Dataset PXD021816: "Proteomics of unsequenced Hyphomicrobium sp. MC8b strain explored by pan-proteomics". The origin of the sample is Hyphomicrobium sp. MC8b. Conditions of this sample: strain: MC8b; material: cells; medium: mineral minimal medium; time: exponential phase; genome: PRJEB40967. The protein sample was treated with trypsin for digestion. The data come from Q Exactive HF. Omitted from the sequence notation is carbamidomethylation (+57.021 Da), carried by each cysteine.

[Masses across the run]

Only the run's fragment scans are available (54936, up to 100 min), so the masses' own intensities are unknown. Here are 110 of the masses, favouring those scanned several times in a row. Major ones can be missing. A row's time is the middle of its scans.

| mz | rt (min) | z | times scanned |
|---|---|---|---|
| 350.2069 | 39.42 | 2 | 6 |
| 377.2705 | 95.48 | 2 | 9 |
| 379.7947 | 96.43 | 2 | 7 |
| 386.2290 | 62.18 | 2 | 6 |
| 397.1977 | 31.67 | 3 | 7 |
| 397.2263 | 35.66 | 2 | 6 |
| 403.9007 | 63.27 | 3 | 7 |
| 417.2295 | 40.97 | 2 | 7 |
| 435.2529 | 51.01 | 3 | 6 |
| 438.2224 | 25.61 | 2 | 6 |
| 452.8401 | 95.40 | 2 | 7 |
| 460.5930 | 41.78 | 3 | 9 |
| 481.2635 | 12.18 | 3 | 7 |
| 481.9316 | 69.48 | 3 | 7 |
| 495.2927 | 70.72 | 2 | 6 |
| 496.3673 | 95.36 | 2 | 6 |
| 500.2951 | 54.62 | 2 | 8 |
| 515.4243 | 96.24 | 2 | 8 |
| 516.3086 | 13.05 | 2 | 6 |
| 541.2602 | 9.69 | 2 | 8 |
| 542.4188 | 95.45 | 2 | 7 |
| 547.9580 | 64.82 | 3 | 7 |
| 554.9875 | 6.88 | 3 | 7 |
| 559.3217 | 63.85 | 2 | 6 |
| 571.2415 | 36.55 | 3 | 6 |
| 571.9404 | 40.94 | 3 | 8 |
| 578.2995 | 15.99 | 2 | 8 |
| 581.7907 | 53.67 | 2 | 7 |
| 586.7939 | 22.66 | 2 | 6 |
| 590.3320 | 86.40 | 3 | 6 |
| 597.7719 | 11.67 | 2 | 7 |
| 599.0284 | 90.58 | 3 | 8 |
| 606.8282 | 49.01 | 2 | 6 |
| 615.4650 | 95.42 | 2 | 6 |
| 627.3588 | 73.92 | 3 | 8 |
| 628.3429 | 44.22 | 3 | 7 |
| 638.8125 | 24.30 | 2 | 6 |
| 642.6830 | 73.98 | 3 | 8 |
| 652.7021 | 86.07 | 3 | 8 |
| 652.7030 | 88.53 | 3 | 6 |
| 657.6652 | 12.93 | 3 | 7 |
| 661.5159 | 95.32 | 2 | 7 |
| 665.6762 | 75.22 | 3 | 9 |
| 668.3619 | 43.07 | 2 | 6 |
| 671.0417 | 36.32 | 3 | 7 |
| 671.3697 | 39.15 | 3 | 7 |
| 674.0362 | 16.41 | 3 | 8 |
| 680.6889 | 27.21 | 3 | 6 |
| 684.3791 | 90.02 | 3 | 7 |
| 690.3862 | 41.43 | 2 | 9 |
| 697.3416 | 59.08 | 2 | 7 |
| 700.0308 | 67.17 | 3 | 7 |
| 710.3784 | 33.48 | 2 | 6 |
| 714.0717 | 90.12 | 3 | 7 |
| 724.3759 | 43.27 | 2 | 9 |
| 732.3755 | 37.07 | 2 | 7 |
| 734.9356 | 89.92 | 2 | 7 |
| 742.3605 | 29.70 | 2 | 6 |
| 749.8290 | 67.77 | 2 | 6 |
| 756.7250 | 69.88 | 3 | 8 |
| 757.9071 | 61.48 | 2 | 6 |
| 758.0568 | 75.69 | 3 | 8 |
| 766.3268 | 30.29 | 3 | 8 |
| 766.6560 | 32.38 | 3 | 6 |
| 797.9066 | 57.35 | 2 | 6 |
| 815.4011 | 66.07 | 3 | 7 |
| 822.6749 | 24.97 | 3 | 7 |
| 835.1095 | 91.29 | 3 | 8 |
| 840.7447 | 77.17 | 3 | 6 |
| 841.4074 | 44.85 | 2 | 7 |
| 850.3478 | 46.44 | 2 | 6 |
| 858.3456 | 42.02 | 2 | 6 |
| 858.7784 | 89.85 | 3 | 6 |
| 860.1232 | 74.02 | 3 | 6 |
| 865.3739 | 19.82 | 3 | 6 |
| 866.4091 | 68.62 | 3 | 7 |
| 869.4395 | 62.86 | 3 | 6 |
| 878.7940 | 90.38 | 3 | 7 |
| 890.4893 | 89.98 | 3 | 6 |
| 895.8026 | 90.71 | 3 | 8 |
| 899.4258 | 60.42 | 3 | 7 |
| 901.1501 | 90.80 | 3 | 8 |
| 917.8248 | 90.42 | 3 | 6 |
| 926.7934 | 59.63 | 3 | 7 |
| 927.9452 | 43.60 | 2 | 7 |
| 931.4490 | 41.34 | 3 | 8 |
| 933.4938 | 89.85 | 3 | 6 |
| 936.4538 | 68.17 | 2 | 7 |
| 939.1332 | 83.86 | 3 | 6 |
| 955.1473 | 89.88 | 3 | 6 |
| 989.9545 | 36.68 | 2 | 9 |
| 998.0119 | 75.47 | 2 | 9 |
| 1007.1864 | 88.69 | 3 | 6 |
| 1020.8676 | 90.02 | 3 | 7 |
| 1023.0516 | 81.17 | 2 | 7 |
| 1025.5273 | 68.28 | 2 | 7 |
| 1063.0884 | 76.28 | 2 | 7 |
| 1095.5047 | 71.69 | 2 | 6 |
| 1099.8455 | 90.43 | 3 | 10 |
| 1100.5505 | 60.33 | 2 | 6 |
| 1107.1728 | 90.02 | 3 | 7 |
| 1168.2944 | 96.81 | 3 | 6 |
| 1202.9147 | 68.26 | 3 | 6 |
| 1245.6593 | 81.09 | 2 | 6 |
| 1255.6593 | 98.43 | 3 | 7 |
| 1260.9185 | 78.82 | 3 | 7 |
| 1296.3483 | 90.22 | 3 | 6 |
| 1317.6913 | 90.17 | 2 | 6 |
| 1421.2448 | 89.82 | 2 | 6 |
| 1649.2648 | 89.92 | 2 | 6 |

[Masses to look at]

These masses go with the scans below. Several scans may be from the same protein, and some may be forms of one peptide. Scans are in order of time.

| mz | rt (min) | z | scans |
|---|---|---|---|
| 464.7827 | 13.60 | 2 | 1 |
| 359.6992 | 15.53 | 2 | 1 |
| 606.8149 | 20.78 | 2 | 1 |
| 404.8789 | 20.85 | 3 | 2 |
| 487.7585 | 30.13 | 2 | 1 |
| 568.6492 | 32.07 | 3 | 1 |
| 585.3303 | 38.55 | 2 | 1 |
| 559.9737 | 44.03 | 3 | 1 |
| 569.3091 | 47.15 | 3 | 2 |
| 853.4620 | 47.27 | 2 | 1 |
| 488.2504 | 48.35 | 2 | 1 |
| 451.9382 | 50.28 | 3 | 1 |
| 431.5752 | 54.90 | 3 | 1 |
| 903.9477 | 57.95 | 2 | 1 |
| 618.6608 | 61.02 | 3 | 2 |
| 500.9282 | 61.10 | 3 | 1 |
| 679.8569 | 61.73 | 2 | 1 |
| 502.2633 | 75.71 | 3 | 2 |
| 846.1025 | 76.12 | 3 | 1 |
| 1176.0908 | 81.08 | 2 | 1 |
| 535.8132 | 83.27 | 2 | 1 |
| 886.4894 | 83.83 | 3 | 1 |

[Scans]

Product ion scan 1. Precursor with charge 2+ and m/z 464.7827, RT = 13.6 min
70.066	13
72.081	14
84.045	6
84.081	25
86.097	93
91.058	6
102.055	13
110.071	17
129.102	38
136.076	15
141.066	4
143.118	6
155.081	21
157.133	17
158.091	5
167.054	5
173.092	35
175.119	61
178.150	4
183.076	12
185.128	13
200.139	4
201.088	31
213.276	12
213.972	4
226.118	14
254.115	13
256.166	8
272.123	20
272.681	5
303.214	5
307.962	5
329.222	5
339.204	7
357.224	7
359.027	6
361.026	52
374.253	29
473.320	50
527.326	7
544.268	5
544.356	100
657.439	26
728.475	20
Marked peaks: 72.081 = Imm-V; 84.045 = Imm-E-H2O; 84.081 = Imm-K-NH3; 86.097 = Imm-L/I; 102.055 = a1; 157.133 = AL-CO internal; 158.091 = y1-NH3; 173.092 = a2; 175.119 = y1; 183.076 = b2-H2O; 185.128 = AL internal; 200.139 = AK internal; 201.088 = b2; 254.115 = b3-H2O; 256.166 = AAL internal; 272.123 = b3; 272.681 = y5++; 303.214 = y2; 329.222 = y6++; 357.224 = y3-NH3; 374.253 = y3; 473.320 = y4; 527.326 = y5-NH3; 544.356 = y5; 657.439 = y6; 728.475 = y7
Sequence: EAALAVAKR (0.99)

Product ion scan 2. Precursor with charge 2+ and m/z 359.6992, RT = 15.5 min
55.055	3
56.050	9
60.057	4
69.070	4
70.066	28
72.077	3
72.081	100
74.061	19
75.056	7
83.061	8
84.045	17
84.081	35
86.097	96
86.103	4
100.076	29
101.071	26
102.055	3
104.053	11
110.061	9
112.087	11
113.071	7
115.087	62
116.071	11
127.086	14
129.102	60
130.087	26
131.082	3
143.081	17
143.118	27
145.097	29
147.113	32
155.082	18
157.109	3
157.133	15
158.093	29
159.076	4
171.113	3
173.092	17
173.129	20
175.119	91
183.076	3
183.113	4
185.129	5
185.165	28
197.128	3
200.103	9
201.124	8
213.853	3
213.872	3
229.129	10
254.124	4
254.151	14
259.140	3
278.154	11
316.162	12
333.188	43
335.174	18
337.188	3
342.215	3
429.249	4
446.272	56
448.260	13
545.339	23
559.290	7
Marked peaks: 84.045 = Imm-Q-NH3; 84.081 = Imm-K-NH3; 86.097 = Imm-L/I; 101.071 = Imm-Q; 104.053 = Imm-M; 115.087 = a2; 129.102 = y1-H2O; 130.087 = y1-NH3; 143.081 = b2; 147.113 = y1; 278.154 = y2; 335.174 = y3; 448.260 = y4; 559.290 = y5-NH3
Sequence: AAQLGMK (0.80); something else (0.20)

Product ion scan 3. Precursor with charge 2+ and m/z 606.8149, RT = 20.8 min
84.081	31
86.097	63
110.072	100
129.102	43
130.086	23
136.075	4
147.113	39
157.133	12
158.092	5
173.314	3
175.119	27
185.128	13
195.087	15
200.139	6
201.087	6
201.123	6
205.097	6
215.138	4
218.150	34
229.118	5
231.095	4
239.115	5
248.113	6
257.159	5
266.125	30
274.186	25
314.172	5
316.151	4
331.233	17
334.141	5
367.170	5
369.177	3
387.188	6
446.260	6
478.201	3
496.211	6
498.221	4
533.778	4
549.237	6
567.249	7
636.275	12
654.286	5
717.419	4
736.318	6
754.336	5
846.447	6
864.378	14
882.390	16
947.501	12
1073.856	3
Marked peaks: 84.081 = Imm-K-NH3; 86.097 = Imm-L/I; 110.072 = Imm-H; 129.102 = y1-H2O; 130.086 = y1-NH3; 147.113 = y1; 157.133 = LA-CO internal; 185.128 = LA internal; 195.087 = GH internal; 200.139 = y2-H2O; 201.087 = EA internal; 201.123 = y2-NH3; 218.150 = y2; 229.118 = ID internal; 231.095 = TE internal; 239.115 = HT internal; 248.113 = b3-H2O; 266.125 = b3; 316.151 = SID internal; 331.233 = y3; 367.170 = b4; 387.188 = ASID internal; 446.260 = y4; 478.201 = b5-H2O; 496.211 = b5; 533.778 = y10-H2O++; 549.237 = b6-H2O; 567.249 = b6; 636.275 = b7-H2O; 654.286 = b7; 717.419 = y7; 846.447 = y8; 864.378 = b9-H2O; 882.390 = b9; 947.501 = y9
Sequence: AGHTEASIDLAK (0.99)

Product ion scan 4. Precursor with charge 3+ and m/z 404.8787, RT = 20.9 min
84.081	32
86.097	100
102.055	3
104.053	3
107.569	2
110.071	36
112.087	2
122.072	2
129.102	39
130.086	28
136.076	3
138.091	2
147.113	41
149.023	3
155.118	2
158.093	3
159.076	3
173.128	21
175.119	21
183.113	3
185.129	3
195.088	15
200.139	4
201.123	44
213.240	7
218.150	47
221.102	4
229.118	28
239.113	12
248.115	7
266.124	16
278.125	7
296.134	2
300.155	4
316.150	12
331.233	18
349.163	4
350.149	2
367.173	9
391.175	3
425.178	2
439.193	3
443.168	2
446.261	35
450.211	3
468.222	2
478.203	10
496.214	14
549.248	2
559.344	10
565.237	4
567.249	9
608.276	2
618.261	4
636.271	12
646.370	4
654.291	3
The same neutral mass as scan 3, in a different charge state and at about the same time. Shared peaks include scan 3's b4, b5, b6, b7, y1, y2, y3 and y4.
Marked peaks: 84.081 = Imm-K-NH3; 86.097 = Imm-L/I; 102.055 = Imm-E; 110.071 = Imm-H; 129.102 = y1-H2O; 130.086 = y1-NH3; 147.113 = y1; 159.076 = AS internal; 185.129 = LA internal; 195.088 = GH internal; 200.139 = y2-H2O; 201.123 = y2-NH3; 218.150 = y2; 221.102 = HT-H2O internal; 229.118 = ID internal; 239.113 = HT internal; 248.115 = b3-H2O; 266.124 = b3; 278.125 = GHT-H2O internal; 296.134 = GHT internal; 300.155 = DLA internal; 316.150 = SID internal; 331.233 = y3; 349.163 = b4-H2O; 367.173 = b4; 425.178 = GHTE internal; 439.193 = HTEA internal; 446.261 = y4; 468.222 = a5; 478.203 = b5-H2O; 496.214 = b5; 559.344 = y5; 567.249 = b6; 636.271 = b7-H2O; 646.370 = y6; 654.291 = b7
Sequence: AGHTEASIDLAK (0.99)

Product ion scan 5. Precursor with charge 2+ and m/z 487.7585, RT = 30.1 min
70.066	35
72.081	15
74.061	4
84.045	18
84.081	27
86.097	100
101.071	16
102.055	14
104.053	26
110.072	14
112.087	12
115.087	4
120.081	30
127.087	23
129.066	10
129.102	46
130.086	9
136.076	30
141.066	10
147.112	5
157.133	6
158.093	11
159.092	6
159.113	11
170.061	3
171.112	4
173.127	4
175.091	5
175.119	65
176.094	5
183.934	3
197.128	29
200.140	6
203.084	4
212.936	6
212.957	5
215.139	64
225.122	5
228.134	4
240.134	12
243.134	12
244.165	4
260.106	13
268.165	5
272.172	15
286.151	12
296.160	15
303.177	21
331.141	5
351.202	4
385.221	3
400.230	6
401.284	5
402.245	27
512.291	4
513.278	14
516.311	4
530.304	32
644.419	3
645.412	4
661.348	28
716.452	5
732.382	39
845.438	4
Marked peaks: 72.081 = Imm-V; 84.045 = Imm-E-H2O; 86.097 = Imm-L/I; 101.071 = Imm-Q; 102.055 = a1; 104.053 = Imm-M; 112.087 = Imm-R-NH3; 158.093 = y1-NH3; 175.091 = AM-CO internal; 175.119 = y1; 200.140 = QV-CO internal; 203.084 = AM internal; 215.139 = a2; 225.122 = b2-H2O; 228.134 = QV internal; 243.134 = b2; 260.106 = MQ internal; 286.151 = y2-NH3; 296.160 = b3-H2O; 303.177 = y2; 331.141 = AMQ internal; 385.221 = y3-NH3; 402.245 = y3; 512.291 = y4-H2O; 513.278 = y4-NH3; 530.304 = y4; 661.348 = y5; 732.382 = y6
Sequence: ELAMQVQR (0.99)

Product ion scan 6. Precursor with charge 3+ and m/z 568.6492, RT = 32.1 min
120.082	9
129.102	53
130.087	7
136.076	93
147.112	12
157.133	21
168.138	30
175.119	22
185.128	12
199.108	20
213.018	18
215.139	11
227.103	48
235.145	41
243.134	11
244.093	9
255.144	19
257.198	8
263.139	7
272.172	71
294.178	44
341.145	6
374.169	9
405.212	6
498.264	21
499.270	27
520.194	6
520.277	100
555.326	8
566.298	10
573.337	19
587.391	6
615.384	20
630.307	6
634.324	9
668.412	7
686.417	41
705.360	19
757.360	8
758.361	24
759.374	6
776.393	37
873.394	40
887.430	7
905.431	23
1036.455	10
Marked peaks: 120.082 = Imm-F; 129.102 = b2++; 130.087 = y1-NH3; 147.112 = y1; 257.198 = b2; 294.178 = y2; 341.145 = NPE internal; 374.169 = PEF internal; 405.212 = y3-H2O; 520.277 = y4; 587.391 = a6; 615.384 = b6; 634.324 = y5; 668.412 = b7-H2O; 686.417 = b7; 705.360 = y6; 759.374 = y7-NH3; 776.393 = y7; 887.430 = y8-H2O; 905.431 = y8
Sequence: KKGSTIALEAANPEFK (0.99)

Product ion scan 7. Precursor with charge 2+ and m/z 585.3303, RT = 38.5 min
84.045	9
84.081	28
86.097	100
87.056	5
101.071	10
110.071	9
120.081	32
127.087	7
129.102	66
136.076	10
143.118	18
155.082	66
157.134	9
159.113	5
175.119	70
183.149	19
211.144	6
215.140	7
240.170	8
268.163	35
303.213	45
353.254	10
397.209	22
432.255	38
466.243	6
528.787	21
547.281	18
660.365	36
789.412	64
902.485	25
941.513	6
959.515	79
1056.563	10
Marked peaks: 84.045 = Imm-E-H2O; 84.081 = Imm-K-NH3; 86.097 = Imm-L/I; 127.087 = PG-CO internal; 155.082 = PG internal; 175.119 = y1; 183.149 = a2; 211.144 = b2; 240.170 = a3; 268.163 = b3; 303.213 = y2; 397.209 = PGIE internal; 432.255 = y3; 528.787 = y9++; 547.281 = y4; 660.365 = y5; 789.412 = y6; 902.485 = y7; 941.513 = y8-H2O; 959.515 = y8; 1056.563 = y9
Sequence: LPGIEIDEKR (0.99)

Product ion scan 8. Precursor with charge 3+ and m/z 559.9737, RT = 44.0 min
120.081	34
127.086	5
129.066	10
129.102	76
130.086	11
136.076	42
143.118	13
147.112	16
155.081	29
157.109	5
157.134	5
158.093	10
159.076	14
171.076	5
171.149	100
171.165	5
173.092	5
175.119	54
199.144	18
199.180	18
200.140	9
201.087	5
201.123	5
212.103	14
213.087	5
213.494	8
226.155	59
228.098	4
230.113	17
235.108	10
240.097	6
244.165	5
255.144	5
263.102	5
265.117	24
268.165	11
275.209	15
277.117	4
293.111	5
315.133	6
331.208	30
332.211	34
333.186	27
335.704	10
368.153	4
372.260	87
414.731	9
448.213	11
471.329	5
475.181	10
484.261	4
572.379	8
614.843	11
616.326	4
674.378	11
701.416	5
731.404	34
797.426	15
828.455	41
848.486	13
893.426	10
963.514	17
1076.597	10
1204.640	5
Marked peaks: 120.081 = Imm-F; 129.102 = y1-H2O; 130.086 = y1-NH3; 147.112 = y1; 171.149 = a2; 199.144 = b2; 212.103 = TGA-H2O internal; 230.113 = TGA internal; 268.165 = b3-H2O; 275.209 = y2; 372.260 = y3; 471.329 = y4; 572.379 = y5; 701.416 = y6; 848.486 = y7; 963.514 = y8; 1076.597 = y9; 1204.640 = y11
Sequence: VVSSTGALDFT[Formyl]TVPKK (0.85); VVSSTGALDFTT[Formyl]VPKK (0.05)
The doubt is over which residue is modified.

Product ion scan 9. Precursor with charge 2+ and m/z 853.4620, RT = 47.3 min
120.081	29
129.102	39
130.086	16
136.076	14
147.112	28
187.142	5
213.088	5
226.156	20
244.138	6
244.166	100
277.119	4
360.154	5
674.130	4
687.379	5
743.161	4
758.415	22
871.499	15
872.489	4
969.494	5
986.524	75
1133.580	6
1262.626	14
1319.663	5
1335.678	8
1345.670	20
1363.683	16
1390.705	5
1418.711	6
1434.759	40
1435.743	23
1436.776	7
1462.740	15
Marked peaks: 120.081 = Imm-F; 129.102 = y1-H2O; 130.086 = y1-NH3; 147.112 = y1; 226.156 = y2-H2O; 244.166 = y2; 277.119 = FT[Formyl] internal; 687.379 = b7; 758.415 = b8; 871.499 = b9; 969.494 = b10-NH3; 986.524 = b10; 1133.580 = b11; 1262.626 = b12; 1345.670 = b13-H2O; 1363.683 = b13; 1434.759 = a14; 1462.740 = b14
Sequence: RVVSSTGALDFT[Formyl]TVPK (0.80); RVVSSTGALDFTT[Formyl]VPK (0.10)
The doubt is over which residue is modified.

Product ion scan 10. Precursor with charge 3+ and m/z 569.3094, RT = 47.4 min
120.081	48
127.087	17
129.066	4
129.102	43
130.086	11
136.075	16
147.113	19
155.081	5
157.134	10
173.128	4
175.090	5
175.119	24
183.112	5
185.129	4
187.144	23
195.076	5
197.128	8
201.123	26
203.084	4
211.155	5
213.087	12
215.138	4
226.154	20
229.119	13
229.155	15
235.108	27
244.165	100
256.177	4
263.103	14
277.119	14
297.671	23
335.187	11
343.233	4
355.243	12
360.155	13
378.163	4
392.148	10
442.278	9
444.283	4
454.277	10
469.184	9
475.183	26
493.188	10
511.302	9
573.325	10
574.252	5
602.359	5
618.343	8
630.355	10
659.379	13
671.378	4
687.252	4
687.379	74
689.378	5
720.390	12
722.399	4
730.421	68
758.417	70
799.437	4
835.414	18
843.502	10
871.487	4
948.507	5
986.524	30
Marked peaks: 120.081 = b2-NH3++; 129.066 = GA internal; 129.102 = y1-H2O; 130.086 = y1-NH3; 147.113 = y1; 157.134 = AL-CO internal; 173.128 = TV-CO internal; 183.112 = TV-H2O internal; 185.129 = AL internal; 197.128 = VP internal; 201.123 = TV internal; 226.154 = y2-H2O; 229.119 = LD internal; 235.108 = DF-CO internal; 244.165 = y2; 256.177 = b2; 263.103 = DF internal; 277.119 = FT[Formyl] internal; 335.187 = b7-H2O++; 343.233 = y3; 355.243 = b3; 360.155 = FT[Formyl]T-H2O internal; 378.163 = FT[Formyl]T internal; 392.148 = DFT[Formyl] internal; 442.278 = b4; 444.283 = y4; 511.302 = b5-H2O; 573.325 = y5; 602.359 = a6; 630.355 = b6; 659.379 = a7; 687.379 = b7; 720.390 = y6; 730.421 = a8; 758.417 = b8; 835.414 = y7; 843.502 = a9; 871.487 = b9; 948.507 = y8; 986.524 = b10
Sequence: RVVSSTGALDFT[Formyl]TVPK (0.80); RVVSSTGALDFTT[Formyl]VPK (0.10)
The doubt is over which residue is modified.

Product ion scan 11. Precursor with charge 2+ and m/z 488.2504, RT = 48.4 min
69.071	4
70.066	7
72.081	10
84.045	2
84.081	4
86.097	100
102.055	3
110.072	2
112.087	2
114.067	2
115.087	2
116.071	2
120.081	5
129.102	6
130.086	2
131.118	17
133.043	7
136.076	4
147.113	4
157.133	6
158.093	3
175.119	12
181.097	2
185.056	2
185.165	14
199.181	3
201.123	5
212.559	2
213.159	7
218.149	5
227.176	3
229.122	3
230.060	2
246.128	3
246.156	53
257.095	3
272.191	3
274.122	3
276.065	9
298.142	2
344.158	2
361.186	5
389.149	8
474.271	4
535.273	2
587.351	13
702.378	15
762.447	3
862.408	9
Marked peaks: 86.097 = Imm-L/I; 112.087 = Imm-R-NH3; 133.043 = a1; 158.093 = y1-NH3; 175.119 = y1; 229.122 = y4-NH3++; 246.128 = a2; 274.122 = b2; 389.149 = b3; 474.271 = y4; 587.351 = y5; 702.378 = y6
Sequence: CLDIADLR (0.55); something else (0.45)

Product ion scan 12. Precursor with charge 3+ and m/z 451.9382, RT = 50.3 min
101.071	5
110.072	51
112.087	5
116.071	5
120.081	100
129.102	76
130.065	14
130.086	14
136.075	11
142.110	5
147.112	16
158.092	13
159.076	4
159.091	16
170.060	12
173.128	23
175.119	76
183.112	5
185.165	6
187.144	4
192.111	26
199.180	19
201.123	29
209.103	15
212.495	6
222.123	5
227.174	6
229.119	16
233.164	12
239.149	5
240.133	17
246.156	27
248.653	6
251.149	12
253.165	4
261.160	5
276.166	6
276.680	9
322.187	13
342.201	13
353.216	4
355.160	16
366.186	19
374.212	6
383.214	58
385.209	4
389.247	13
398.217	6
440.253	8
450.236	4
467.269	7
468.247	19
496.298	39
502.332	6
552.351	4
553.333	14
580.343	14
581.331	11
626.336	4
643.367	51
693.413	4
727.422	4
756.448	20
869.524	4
Marked peaks: 101.071 = a1; 110.072 = Imm-H; 112.087 = Imm-R-NH3; 120.081 = b2-H2O++; 158.092 = y1-NH3; 175.119 = y1; 192.111 = y3++; 199.180 = LL-CO internal; 201.123 = DL-CO internal; 209.103 = HA internal; 227.174 = LL internal; 229.119 = DL internal; 233.164 = LF-CO internal; 239.149 = b2-H2O; 240.133 = b2-NH3; 246.156 = y2; 248.653 = y4++; 251.149 = IH internal; 261.160 = LF internal; 322.187 = y5++; 342.201 = DLL internal; 355.160 = b3-NH3; 366.186 = y3-NH3; 383.214 = y3; 398.217 = FIH internal; 468.247 = b4-NH3; 496.298 = y4; 580.343 = b5-H2O; 581.331 = b5-NH3; 626.336 = y5-NH3; 643.367 = y5; 756.448 = y6
Sequence: QKDLLLFIHAR (0.99)

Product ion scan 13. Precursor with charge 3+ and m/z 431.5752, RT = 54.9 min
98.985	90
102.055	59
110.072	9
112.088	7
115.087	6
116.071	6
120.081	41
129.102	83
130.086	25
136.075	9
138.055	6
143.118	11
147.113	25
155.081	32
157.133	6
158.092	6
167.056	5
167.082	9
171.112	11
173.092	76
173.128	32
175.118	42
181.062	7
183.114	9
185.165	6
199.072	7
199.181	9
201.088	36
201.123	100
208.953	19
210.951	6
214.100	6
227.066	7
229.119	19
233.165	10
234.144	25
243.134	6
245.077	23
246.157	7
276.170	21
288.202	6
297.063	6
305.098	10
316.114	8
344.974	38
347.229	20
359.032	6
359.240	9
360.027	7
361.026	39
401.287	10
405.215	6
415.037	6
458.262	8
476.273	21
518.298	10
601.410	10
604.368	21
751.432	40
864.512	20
Marked peaks: 102.055 = Imm-E; 120.081 = Imm-F; 129.102 = y1-H2O; 130.086 = y1-NH3; 147.113 = y1; 173.092 = a2; 201.088 = b2; 234.144 = y2; 316.114 = b3; 347.229 = y3; 405.215 = FKE internal; 458.262 = y4-H2O; 476.273 = y4; 518.298 = IFKE internal; 604.368 = y5; 751.432 = y6; 864.512 = y7
Sequence: AEDIIFKELSK (0.99)

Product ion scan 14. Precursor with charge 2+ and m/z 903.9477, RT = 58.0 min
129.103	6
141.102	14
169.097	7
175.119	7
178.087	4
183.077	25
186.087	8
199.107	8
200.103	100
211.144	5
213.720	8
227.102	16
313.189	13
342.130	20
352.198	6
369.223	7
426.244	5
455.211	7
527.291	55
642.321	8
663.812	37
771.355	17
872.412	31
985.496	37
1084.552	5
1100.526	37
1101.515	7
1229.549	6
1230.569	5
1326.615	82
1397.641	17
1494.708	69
Marked peaks: 141.102 = PA-CO internal; 169.097 = PA internal; 175.119 = y1; 183.077 = b2-NH3; 199.107 = PE-CO internal; 200.103 = b2; 211.144 = LP internal; 227.102 = PE internal; 313.189 = b3; 342.130 = PED internal; 352.198 = y3-NH3; 369.223 = y3; 426.244 = y4; 455.211 = PEDL internal; 527.291 = y5; 642.321 = y6; 663.812 = y12++; 771.355 = y7; 872.412 = y8; 985.496 = y9; 1100.526 = y10; 1229.549 = y11; 1326.615 = y12; 1397.641 = y13; 1494.708 = y14
Sequence: AQLPAPEDLTEDTGPPR (0.99)

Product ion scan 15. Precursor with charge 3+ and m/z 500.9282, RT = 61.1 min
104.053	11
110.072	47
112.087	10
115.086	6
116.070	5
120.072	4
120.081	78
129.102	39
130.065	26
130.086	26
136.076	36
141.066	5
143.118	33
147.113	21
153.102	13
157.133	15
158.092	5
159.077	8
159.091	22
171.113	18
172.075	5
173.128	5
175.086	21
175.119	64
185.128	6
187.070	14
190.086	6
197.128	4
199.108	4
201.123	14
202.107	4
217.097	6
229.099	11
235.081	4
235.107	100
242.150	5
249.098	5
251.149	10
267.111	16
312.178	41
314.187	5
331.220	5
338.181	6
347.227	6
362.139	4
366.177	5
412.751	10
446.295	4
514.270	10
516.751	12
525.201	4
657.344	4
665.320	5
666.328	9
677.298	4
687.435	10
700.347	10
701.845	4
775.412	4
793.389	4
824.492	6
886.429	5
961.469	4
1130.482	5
Marked peaks: 110.072 = Imm-H; 120.081 = Imm-F; 129.102 = y1-H2O; 130.086 = y1-NH3; 147.113 = y1; 235.107 = a2; 347.227 = y3; 366.177 = VEH internal; 412.751 = y7++; 446.295 = y4; 687.435 = y6; 824.492 = y7
Sequence: DFGEVEHLQVSIK (0.90)

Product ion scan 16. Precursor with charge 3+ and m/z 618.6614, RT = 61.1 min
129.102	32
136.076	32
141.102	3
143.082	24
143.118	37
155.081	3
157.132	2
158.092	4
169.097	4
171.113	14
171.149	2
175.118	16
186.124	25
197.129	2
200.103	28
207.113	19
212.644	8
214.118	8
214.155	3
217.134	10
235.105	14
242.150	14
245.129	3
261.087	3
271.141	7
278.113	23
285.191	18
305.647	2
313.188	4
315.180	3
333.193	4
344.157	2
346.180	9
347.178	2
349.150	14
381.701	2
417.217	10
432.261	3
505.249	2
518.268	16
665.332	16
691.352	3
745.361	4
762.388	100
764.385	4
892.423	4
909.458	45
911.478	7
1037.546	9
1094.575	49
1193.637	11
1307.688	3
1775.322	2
Marked peaks: 136.076 = Imm-Y; 143.082 = b2; 143.118 = GI-CO internal; 158.092 = y1-NH3; 171.113 = GI internal; 175.118 = y1; 186.124 = GK internal; 200.103 = b3; 207.113 = AY-CO internal; 214.118 = NV internal; 217.134 = FP-CO internal; 235.105 = AY internal; 242.150 = AGI internal; 245.129 = FP internal; 271.141 = NVG internal; 278.113 = YN internal; 285.191 = a4; 313.188 = b4; 333.193 = GKF internal; 344.157 = TANG internal; 346.180 = y3; 349.150 = AYN internal; 381.701 = y7++; 417.217 = y4; 432.261 = VGKF internal; 518.268 = y5; 665.332 = y6; 745.361 = y7-NH3; 762.388 = y7; 892.423 = y8-NH3; 909.458 = y8; 1037.546 = y9; 1094.575 = y10; 1193.637 = y11; 1307.688 = y12
Sequence: AAGIAYNVGKFPFTANGR (0.99)

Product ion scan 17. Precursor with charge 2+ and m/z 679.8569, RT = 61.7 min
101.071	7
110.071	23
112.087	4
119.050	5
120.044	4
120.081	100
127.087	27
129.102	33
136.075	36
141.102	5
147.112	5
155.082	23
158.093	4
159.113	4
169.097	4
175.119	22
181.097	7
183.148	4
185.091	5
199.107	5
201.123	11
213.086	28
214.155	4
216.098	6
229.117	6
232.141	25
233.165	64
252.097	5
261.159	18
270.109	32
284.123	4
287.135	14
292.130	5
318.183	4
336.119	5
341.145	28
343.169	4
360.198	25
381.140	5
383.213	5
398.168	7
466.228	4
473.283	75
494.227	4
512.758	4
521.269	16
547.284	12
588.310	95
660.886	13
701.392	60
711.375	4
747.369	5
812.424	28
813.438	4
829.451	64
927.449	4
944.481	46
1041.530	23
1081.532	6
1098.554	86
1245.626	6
Marked peaks: 101.071 = Imm-Q; 112.087 = Imm-R-NH3; 120.081 = Imm-F; 127.087 = GP-CO internal; 155.082 = GP internal; 158.093 = y1-NH3; 175.119 = y1; 185.091 = PD-CO internal; 201.123 = ID-CO internal; 213.086 = PD internal; 229.117 = ID internal; 232.141 = y2; 233.165 = a2; 261.159 = b2; 270.109 = GPD internal; 318.183 = b3; 341.145 = PDQ internal; 343.169 = y3-NH3; 360.198 = y3; 398.168 = GPDQ internal; 473.283 = y4; 512.758 = y9-NH3++; 521.269 = y9++; 588.310 = y5; 701.392 = y6; 812.424 = y7-NH3; 829.451 = y7; 927.449 = y8-NH3; 944.481 = y8; 1041.530 = y9; 1081.532 = y10-NH3; 1098.554 = y10; 1245.626 = y11
Sequence: IFGPDQIDIQGR (0.99)

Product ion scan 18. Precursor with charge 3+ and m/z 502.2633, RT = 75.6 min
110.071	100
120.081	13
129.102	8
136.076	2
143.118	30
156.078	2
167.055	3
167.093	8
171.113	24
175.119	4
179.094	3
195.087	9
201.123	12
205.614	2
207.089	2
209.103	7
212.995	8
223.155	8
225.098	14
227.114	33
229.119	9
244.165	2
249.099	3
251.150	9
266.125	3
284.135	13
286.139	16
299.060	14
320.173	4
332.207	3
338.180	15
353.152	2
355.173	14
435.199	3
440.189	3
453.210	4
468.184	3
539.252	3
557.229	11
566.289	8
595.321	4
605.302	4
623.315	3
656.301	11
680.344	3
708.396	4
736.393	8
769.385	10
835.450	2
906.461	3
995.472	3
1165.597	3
Marked peaks: 110.071 = Imm-H; 143.118 = a2; 167.093 = GH-CO internal; 171.113 = b2; 195.087 = GH internal; 201.123 = LS internal; 207.089 = SH-H2O internal; 209.103 = y2-H2O; 223.155 = HL-CO internal; 225.098 = SH internal; 227.114 = y2; 229.119 = ID internal; 251.150 = HL internal; 266.125 = y3-H2O; 284.135 = y3; 286.139 = GID internal; 320.173 = LSH-H2O internal; 338.180 = LSH internal; 355.173 = y4; 453.210 = DLSH internal; 557.229 = y6; 656.301 = y7; 736.393 = b7; 769.385 = y8
Sequence: IGIDLSHLVSDAGHA (0.99)

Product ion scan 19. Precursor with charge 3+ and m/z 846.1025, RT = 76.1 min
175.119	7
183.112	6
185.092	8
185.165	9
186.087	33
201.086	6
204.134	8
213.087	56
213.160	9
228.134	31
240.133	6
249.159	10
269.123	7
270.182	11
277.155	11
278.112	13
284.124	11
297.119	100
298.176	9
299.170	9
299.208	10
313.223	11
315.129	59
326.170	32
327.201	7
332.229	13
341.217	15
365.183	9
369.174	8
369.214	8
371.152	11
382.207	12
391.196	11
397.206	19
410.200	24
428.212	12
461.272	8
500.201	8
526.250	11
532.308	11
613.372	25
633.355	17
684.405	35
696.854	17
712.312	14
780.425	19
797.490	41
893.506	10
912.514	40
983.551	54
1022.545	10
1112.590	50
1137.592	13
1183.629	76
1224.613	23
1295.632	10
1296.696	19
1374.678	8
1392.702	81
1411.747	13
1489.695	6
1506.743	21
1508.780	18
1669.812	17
Marked peaks: 204.134 = y2; 228.134 = VAG internal; 270.182 = GVI internal; 297.119 = b3-H2O; 299.170 = GQL internal; 315.129 = b3; 327.201 = VAGV internal; 332.229 = y3; 341.217 = QLV internal; 382.207 = y7-NH3++; 391.196 = IYN internal; 410.200 = b4-H2O; 428.212 = b4; 461.272 = y4; 500.201 = PASDE internal; 532.308 = y5; 633.355 = y6; 696.854 = y13++; 780.425 = y7; 893.506 = y8; 1022.545 = y9; 1137.592 = y10; 1224.613 = y11; 1295.632 = y12; 1374.678 = y13-H2O; 1392.702 = y13; 1506.743 = y14; 1669.812 = y15
Sequence: EGQLVAGVIYNPASDELFTAEKGK (0.99)

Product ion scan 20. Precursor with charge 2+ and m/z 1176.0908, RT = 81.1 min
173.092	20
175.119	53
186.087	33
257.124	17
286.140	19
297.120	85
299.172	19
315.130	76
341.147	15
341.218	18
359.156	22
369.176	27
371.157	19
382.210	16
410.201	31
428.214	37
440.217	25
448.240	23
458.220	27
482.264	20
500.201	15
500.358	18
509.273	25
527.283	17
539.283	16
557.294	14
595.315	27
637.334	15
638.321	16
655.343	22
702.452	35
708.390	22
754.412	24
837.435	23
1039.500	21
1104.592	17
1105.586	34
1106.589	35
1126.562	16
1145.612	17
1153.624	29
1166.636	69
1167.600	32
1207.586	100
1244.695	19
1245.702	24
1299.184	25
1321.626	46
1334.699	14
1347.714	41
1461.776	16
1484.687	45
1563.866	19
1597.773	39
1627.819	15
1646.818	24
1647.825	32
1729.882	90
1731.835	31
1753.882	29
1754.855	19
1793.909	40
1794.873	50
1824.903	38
Against scan 19, the neutral mass is about 185.12 Da lighter. The peaks in common include scan 19's b3 and b4. Shifted by that mass: scan 19's y6 to 448.240 (y4 here), y7 to 595.315 (y5 here), y8 to 708.390 (y6 here), y9 to 837.435 (y7 here), y11 to 1039.500 (y9 here).
Marked peaks: 173.092 = TA internal; 186.087 = GQ internal; 297.120 = b3-H2O; 299.172 = GQL internal; 315.130 = b3; 341.218 = QLV internal; 371.157 = PASD internal; 410.201 = b4-H2O; 428.214 = b4; 448.240 = y4; 500.201 = PASDE internal; 509.273 = b5-H2O; 527.283 = b5; 595.315 = y5; 637.334 = b7-H2O; 638.321 = b7-NH3; 655.343 = b7; 708.390 = y6; 754.412 = b8; 837.435 = y7; 1039.500 = y9; 1207.586 = y11; 1321.626 = y12; 1484.687 = y13; 1597.773 = y14; 1753.882 = y16; 1824.903 = y17
Sequence: EGQLVAGVIYNPASDELFTAEK (0.99)

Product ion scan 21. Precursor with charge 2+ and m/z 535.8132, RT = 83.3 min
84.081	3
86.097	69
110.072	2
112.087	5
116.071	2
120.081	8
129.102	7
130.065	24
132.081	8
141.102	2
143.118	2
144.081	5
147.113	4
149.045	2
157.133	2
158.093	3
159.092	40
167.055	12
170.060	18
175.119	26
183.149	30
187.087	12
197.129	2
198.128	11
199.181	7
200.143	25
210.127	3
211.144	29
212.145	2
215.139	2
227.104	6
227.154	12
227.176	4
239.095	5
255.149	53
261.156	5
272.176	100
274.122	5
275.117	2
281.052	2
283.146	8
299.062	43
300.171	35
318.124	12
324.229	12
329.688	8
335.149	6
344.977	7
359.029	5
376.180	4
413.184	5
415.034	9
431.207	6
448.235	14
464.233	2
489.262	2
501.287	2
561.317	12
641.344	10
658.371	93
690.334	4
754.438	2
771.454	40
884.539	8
Marked peaks: 86.097 = Imm-L/I; 112.087 = Imm-R-NH3; 158.093 = y1-NH3; 159.092 = Imm-W; 175.119 = y1; 183.149 = LP-CO internal; 199.181 = LL-CO internal; 211.144 = LP internal; 227.176 = LL internal; 272.176 = a2; 274.122 = LC internal; 300.171 = b2; 318.124 = y2-NH3; 324.229 = LLP internal; 329.688 = y5++; 335.149 = y2; 431.207 = y3-NH3; 448.235 = y3; 561.317 = y4; 641.344 = y5-NH3; 658.371 = y5; 771.454 = y6; 884.539 = y7
Sequence: WLLPLLCR (0.99)

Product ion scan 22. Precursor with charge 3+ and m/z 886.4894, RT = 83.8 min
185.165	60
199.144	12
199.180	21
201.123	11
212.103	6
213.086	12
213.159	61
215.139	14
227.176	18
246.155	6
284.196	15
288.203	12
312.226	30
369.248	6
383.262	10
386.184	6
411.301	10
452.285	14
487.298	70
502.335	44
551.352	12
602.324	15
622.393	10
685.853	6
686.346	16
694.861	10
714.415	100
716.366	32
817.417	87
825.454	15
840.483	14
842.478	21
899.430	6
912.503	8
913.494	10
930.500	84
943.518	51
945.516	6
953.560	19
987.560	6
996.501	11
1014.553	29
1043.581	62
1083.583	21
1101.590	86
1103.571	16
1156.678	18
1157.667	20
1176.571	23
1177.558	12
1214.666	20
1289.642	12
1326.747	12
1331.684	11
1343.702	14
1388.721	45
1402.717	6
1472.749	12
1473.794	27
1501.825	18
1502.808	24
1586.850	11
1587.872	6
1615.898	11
Marked peaks: 185.165 = a2; 199.180 = LL-CO internal; 201.123 = IS internal; 213.159 = b2; 215.139 = LT internal; 227.176 = LL internal; 246.155 = y2; 284.196 = GLL internal; 487.298 = y5; 602.324 = y6; 685.853 = b13-H2O++; 686.346 = b13-NH3++; 694.861 = b13++; 716.366 = y7; 817.417 = y8; 840.483 = b8; 930.500 = y9; 987.560 = b9; 1043.581 = y10; 1083.583 = b10-H2O; 1101.590 = b10; 1156.678 = y11; 1331.684 = b12; 1388.721 = b13
Sequence: VISVGRLDFNTEGLLLLTNDGALAR (0.98)

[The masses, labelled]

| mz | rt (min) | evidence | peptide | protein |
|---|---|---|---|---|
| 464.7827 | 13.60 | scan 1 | EAALAVAKR | Dihydrolipoyl dehydrogenase (A0A1I7NS93) |
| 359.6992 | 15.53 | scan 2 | AAQLGMK (uncertain) | Dihydrolipoyl dehydrogenase (A0A1I7NS93), if the peptide is right |
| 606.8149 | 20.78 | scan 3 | AGHTEASIDLAK | ribB |
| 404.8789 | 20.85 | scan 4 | AGHTEASIDLAK | ribB |
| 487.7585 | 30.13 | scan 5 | ELAMQVQR | ATP-dependent RNA helicase DeaD (A0A1I7NU21) |
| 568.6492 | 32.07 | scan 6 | KKGSTIALEAANPEFK | lexA |
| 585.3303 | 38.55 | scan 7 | LPGIEIDEKR | Dihydrolipoyl dehydrogenase (A0A1I7NS93) |
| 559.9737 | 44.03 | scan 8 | VVSSTGALDFT[Formyl]TVPKK (site uncertain) | Dihydrolipoyl dehydrogenase (A0A1I7NS93) |
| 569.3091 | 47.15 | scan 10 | RVVSSTGALDFT[Formyl]TVPK (site uncertain) | Dihydrolipoyl dehydrogenase (A0A1I7NS93) |
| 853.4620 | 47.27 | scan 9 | RVVSSTGALDFT[Formyl]TVPK (site uncertain) | Dihydrolipoyl dehydrogenase (A0A1I7NS93) |
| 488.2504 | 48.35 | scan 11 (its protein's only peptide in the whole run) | CLDIADLR (uncertain) | Uncharacterized protein (N0BI28), if the peptide is right (rests on one peptide) |
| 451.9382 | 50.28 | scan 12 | QKDLLLFIHAR | lexA |
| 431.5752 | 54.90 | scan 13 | AEDIIFKELSK | Inositol-1-monophosphatase (A0A1I7MZC6) |
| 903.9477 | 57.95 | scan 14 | AQLPAPEDLTEDTGPPR | ATP-dependent RNA helicase DeaD (A0A1I7NU21) |
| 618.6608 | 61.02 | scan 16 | AAGIAYNVGKFPFTANGR | Dihydrolipoyl dehydrogenase (A0A1I7NS93) |
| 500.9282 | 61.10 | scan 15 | DFGEVEHLQVSIK | Inositol-1-monophosphatase (A0A1I7MZC6) |
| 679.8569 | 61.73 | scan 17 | IFGPDQIDIQGR | lexA |
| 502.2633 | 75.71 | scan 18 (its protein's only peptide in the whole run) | IGIDLSHLVSDAGHA | UPF0301 protein HYPDE_38028 (N0BAH8) (rests on one peptide) |
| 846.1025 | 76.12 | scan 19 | EGQLVAGVIYNPASDELFTAEKGK | Inositol-1-monophosphatase (A0A1I7MZC6) |
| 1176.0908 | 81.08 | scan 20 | EGQLVAGVIYNPASDELFTAEK | Inositol-1-monophosphatase (A0A1I7MZC6) |
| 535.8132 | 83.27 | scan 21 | WLLPLLCR | ATP-dependent RNA helicase DeaD (A0A1I7NU21) |
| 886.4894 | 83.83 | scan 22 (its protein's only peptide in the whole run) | VISVGRLDFNTEGLLLLTNDGALAR | Pseudouridine synthase (N0B607) (rests on one peptide) |

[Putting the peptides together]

- Scans 1, 7, 8, 9, 10 and 16: 5 peptides of Dihydrolipoyl dehydrogenase (SAMN04488557_3216, A0A1I7NS93, Hyphomicrobium facile). These scans cover residues 149-174, 368-385 and 453-461 of its 465 residues. Scan 2 may belong here too.
- Scans 5, 14 and 21: 3 peptides of ATP-dependent RNA helicase DeaD (SAMN04488557_3568, A0A1I7NU21, Hyphomicrobium facile). These scans cover residues 84-91, 425-441 and 507-514 of its 646 residues.
- Scans 6, 12 and 17: 3 peptides of LexA repressor (lexA, A0A1I7NFU0, Hyphomicrobium facile). These scans cover residues 26-36, 246-261 and 264-275 of its 283 residues.
- Scans 13, 15, 19 and 20: 4 peptides of Inositol-1-monophosphatase (SAMN04488557_0842, A0A1I7MZC6, Hyphomicrobium facile). These scans cover residues 25-37, 50-60 and 111-134 of its 264 residues.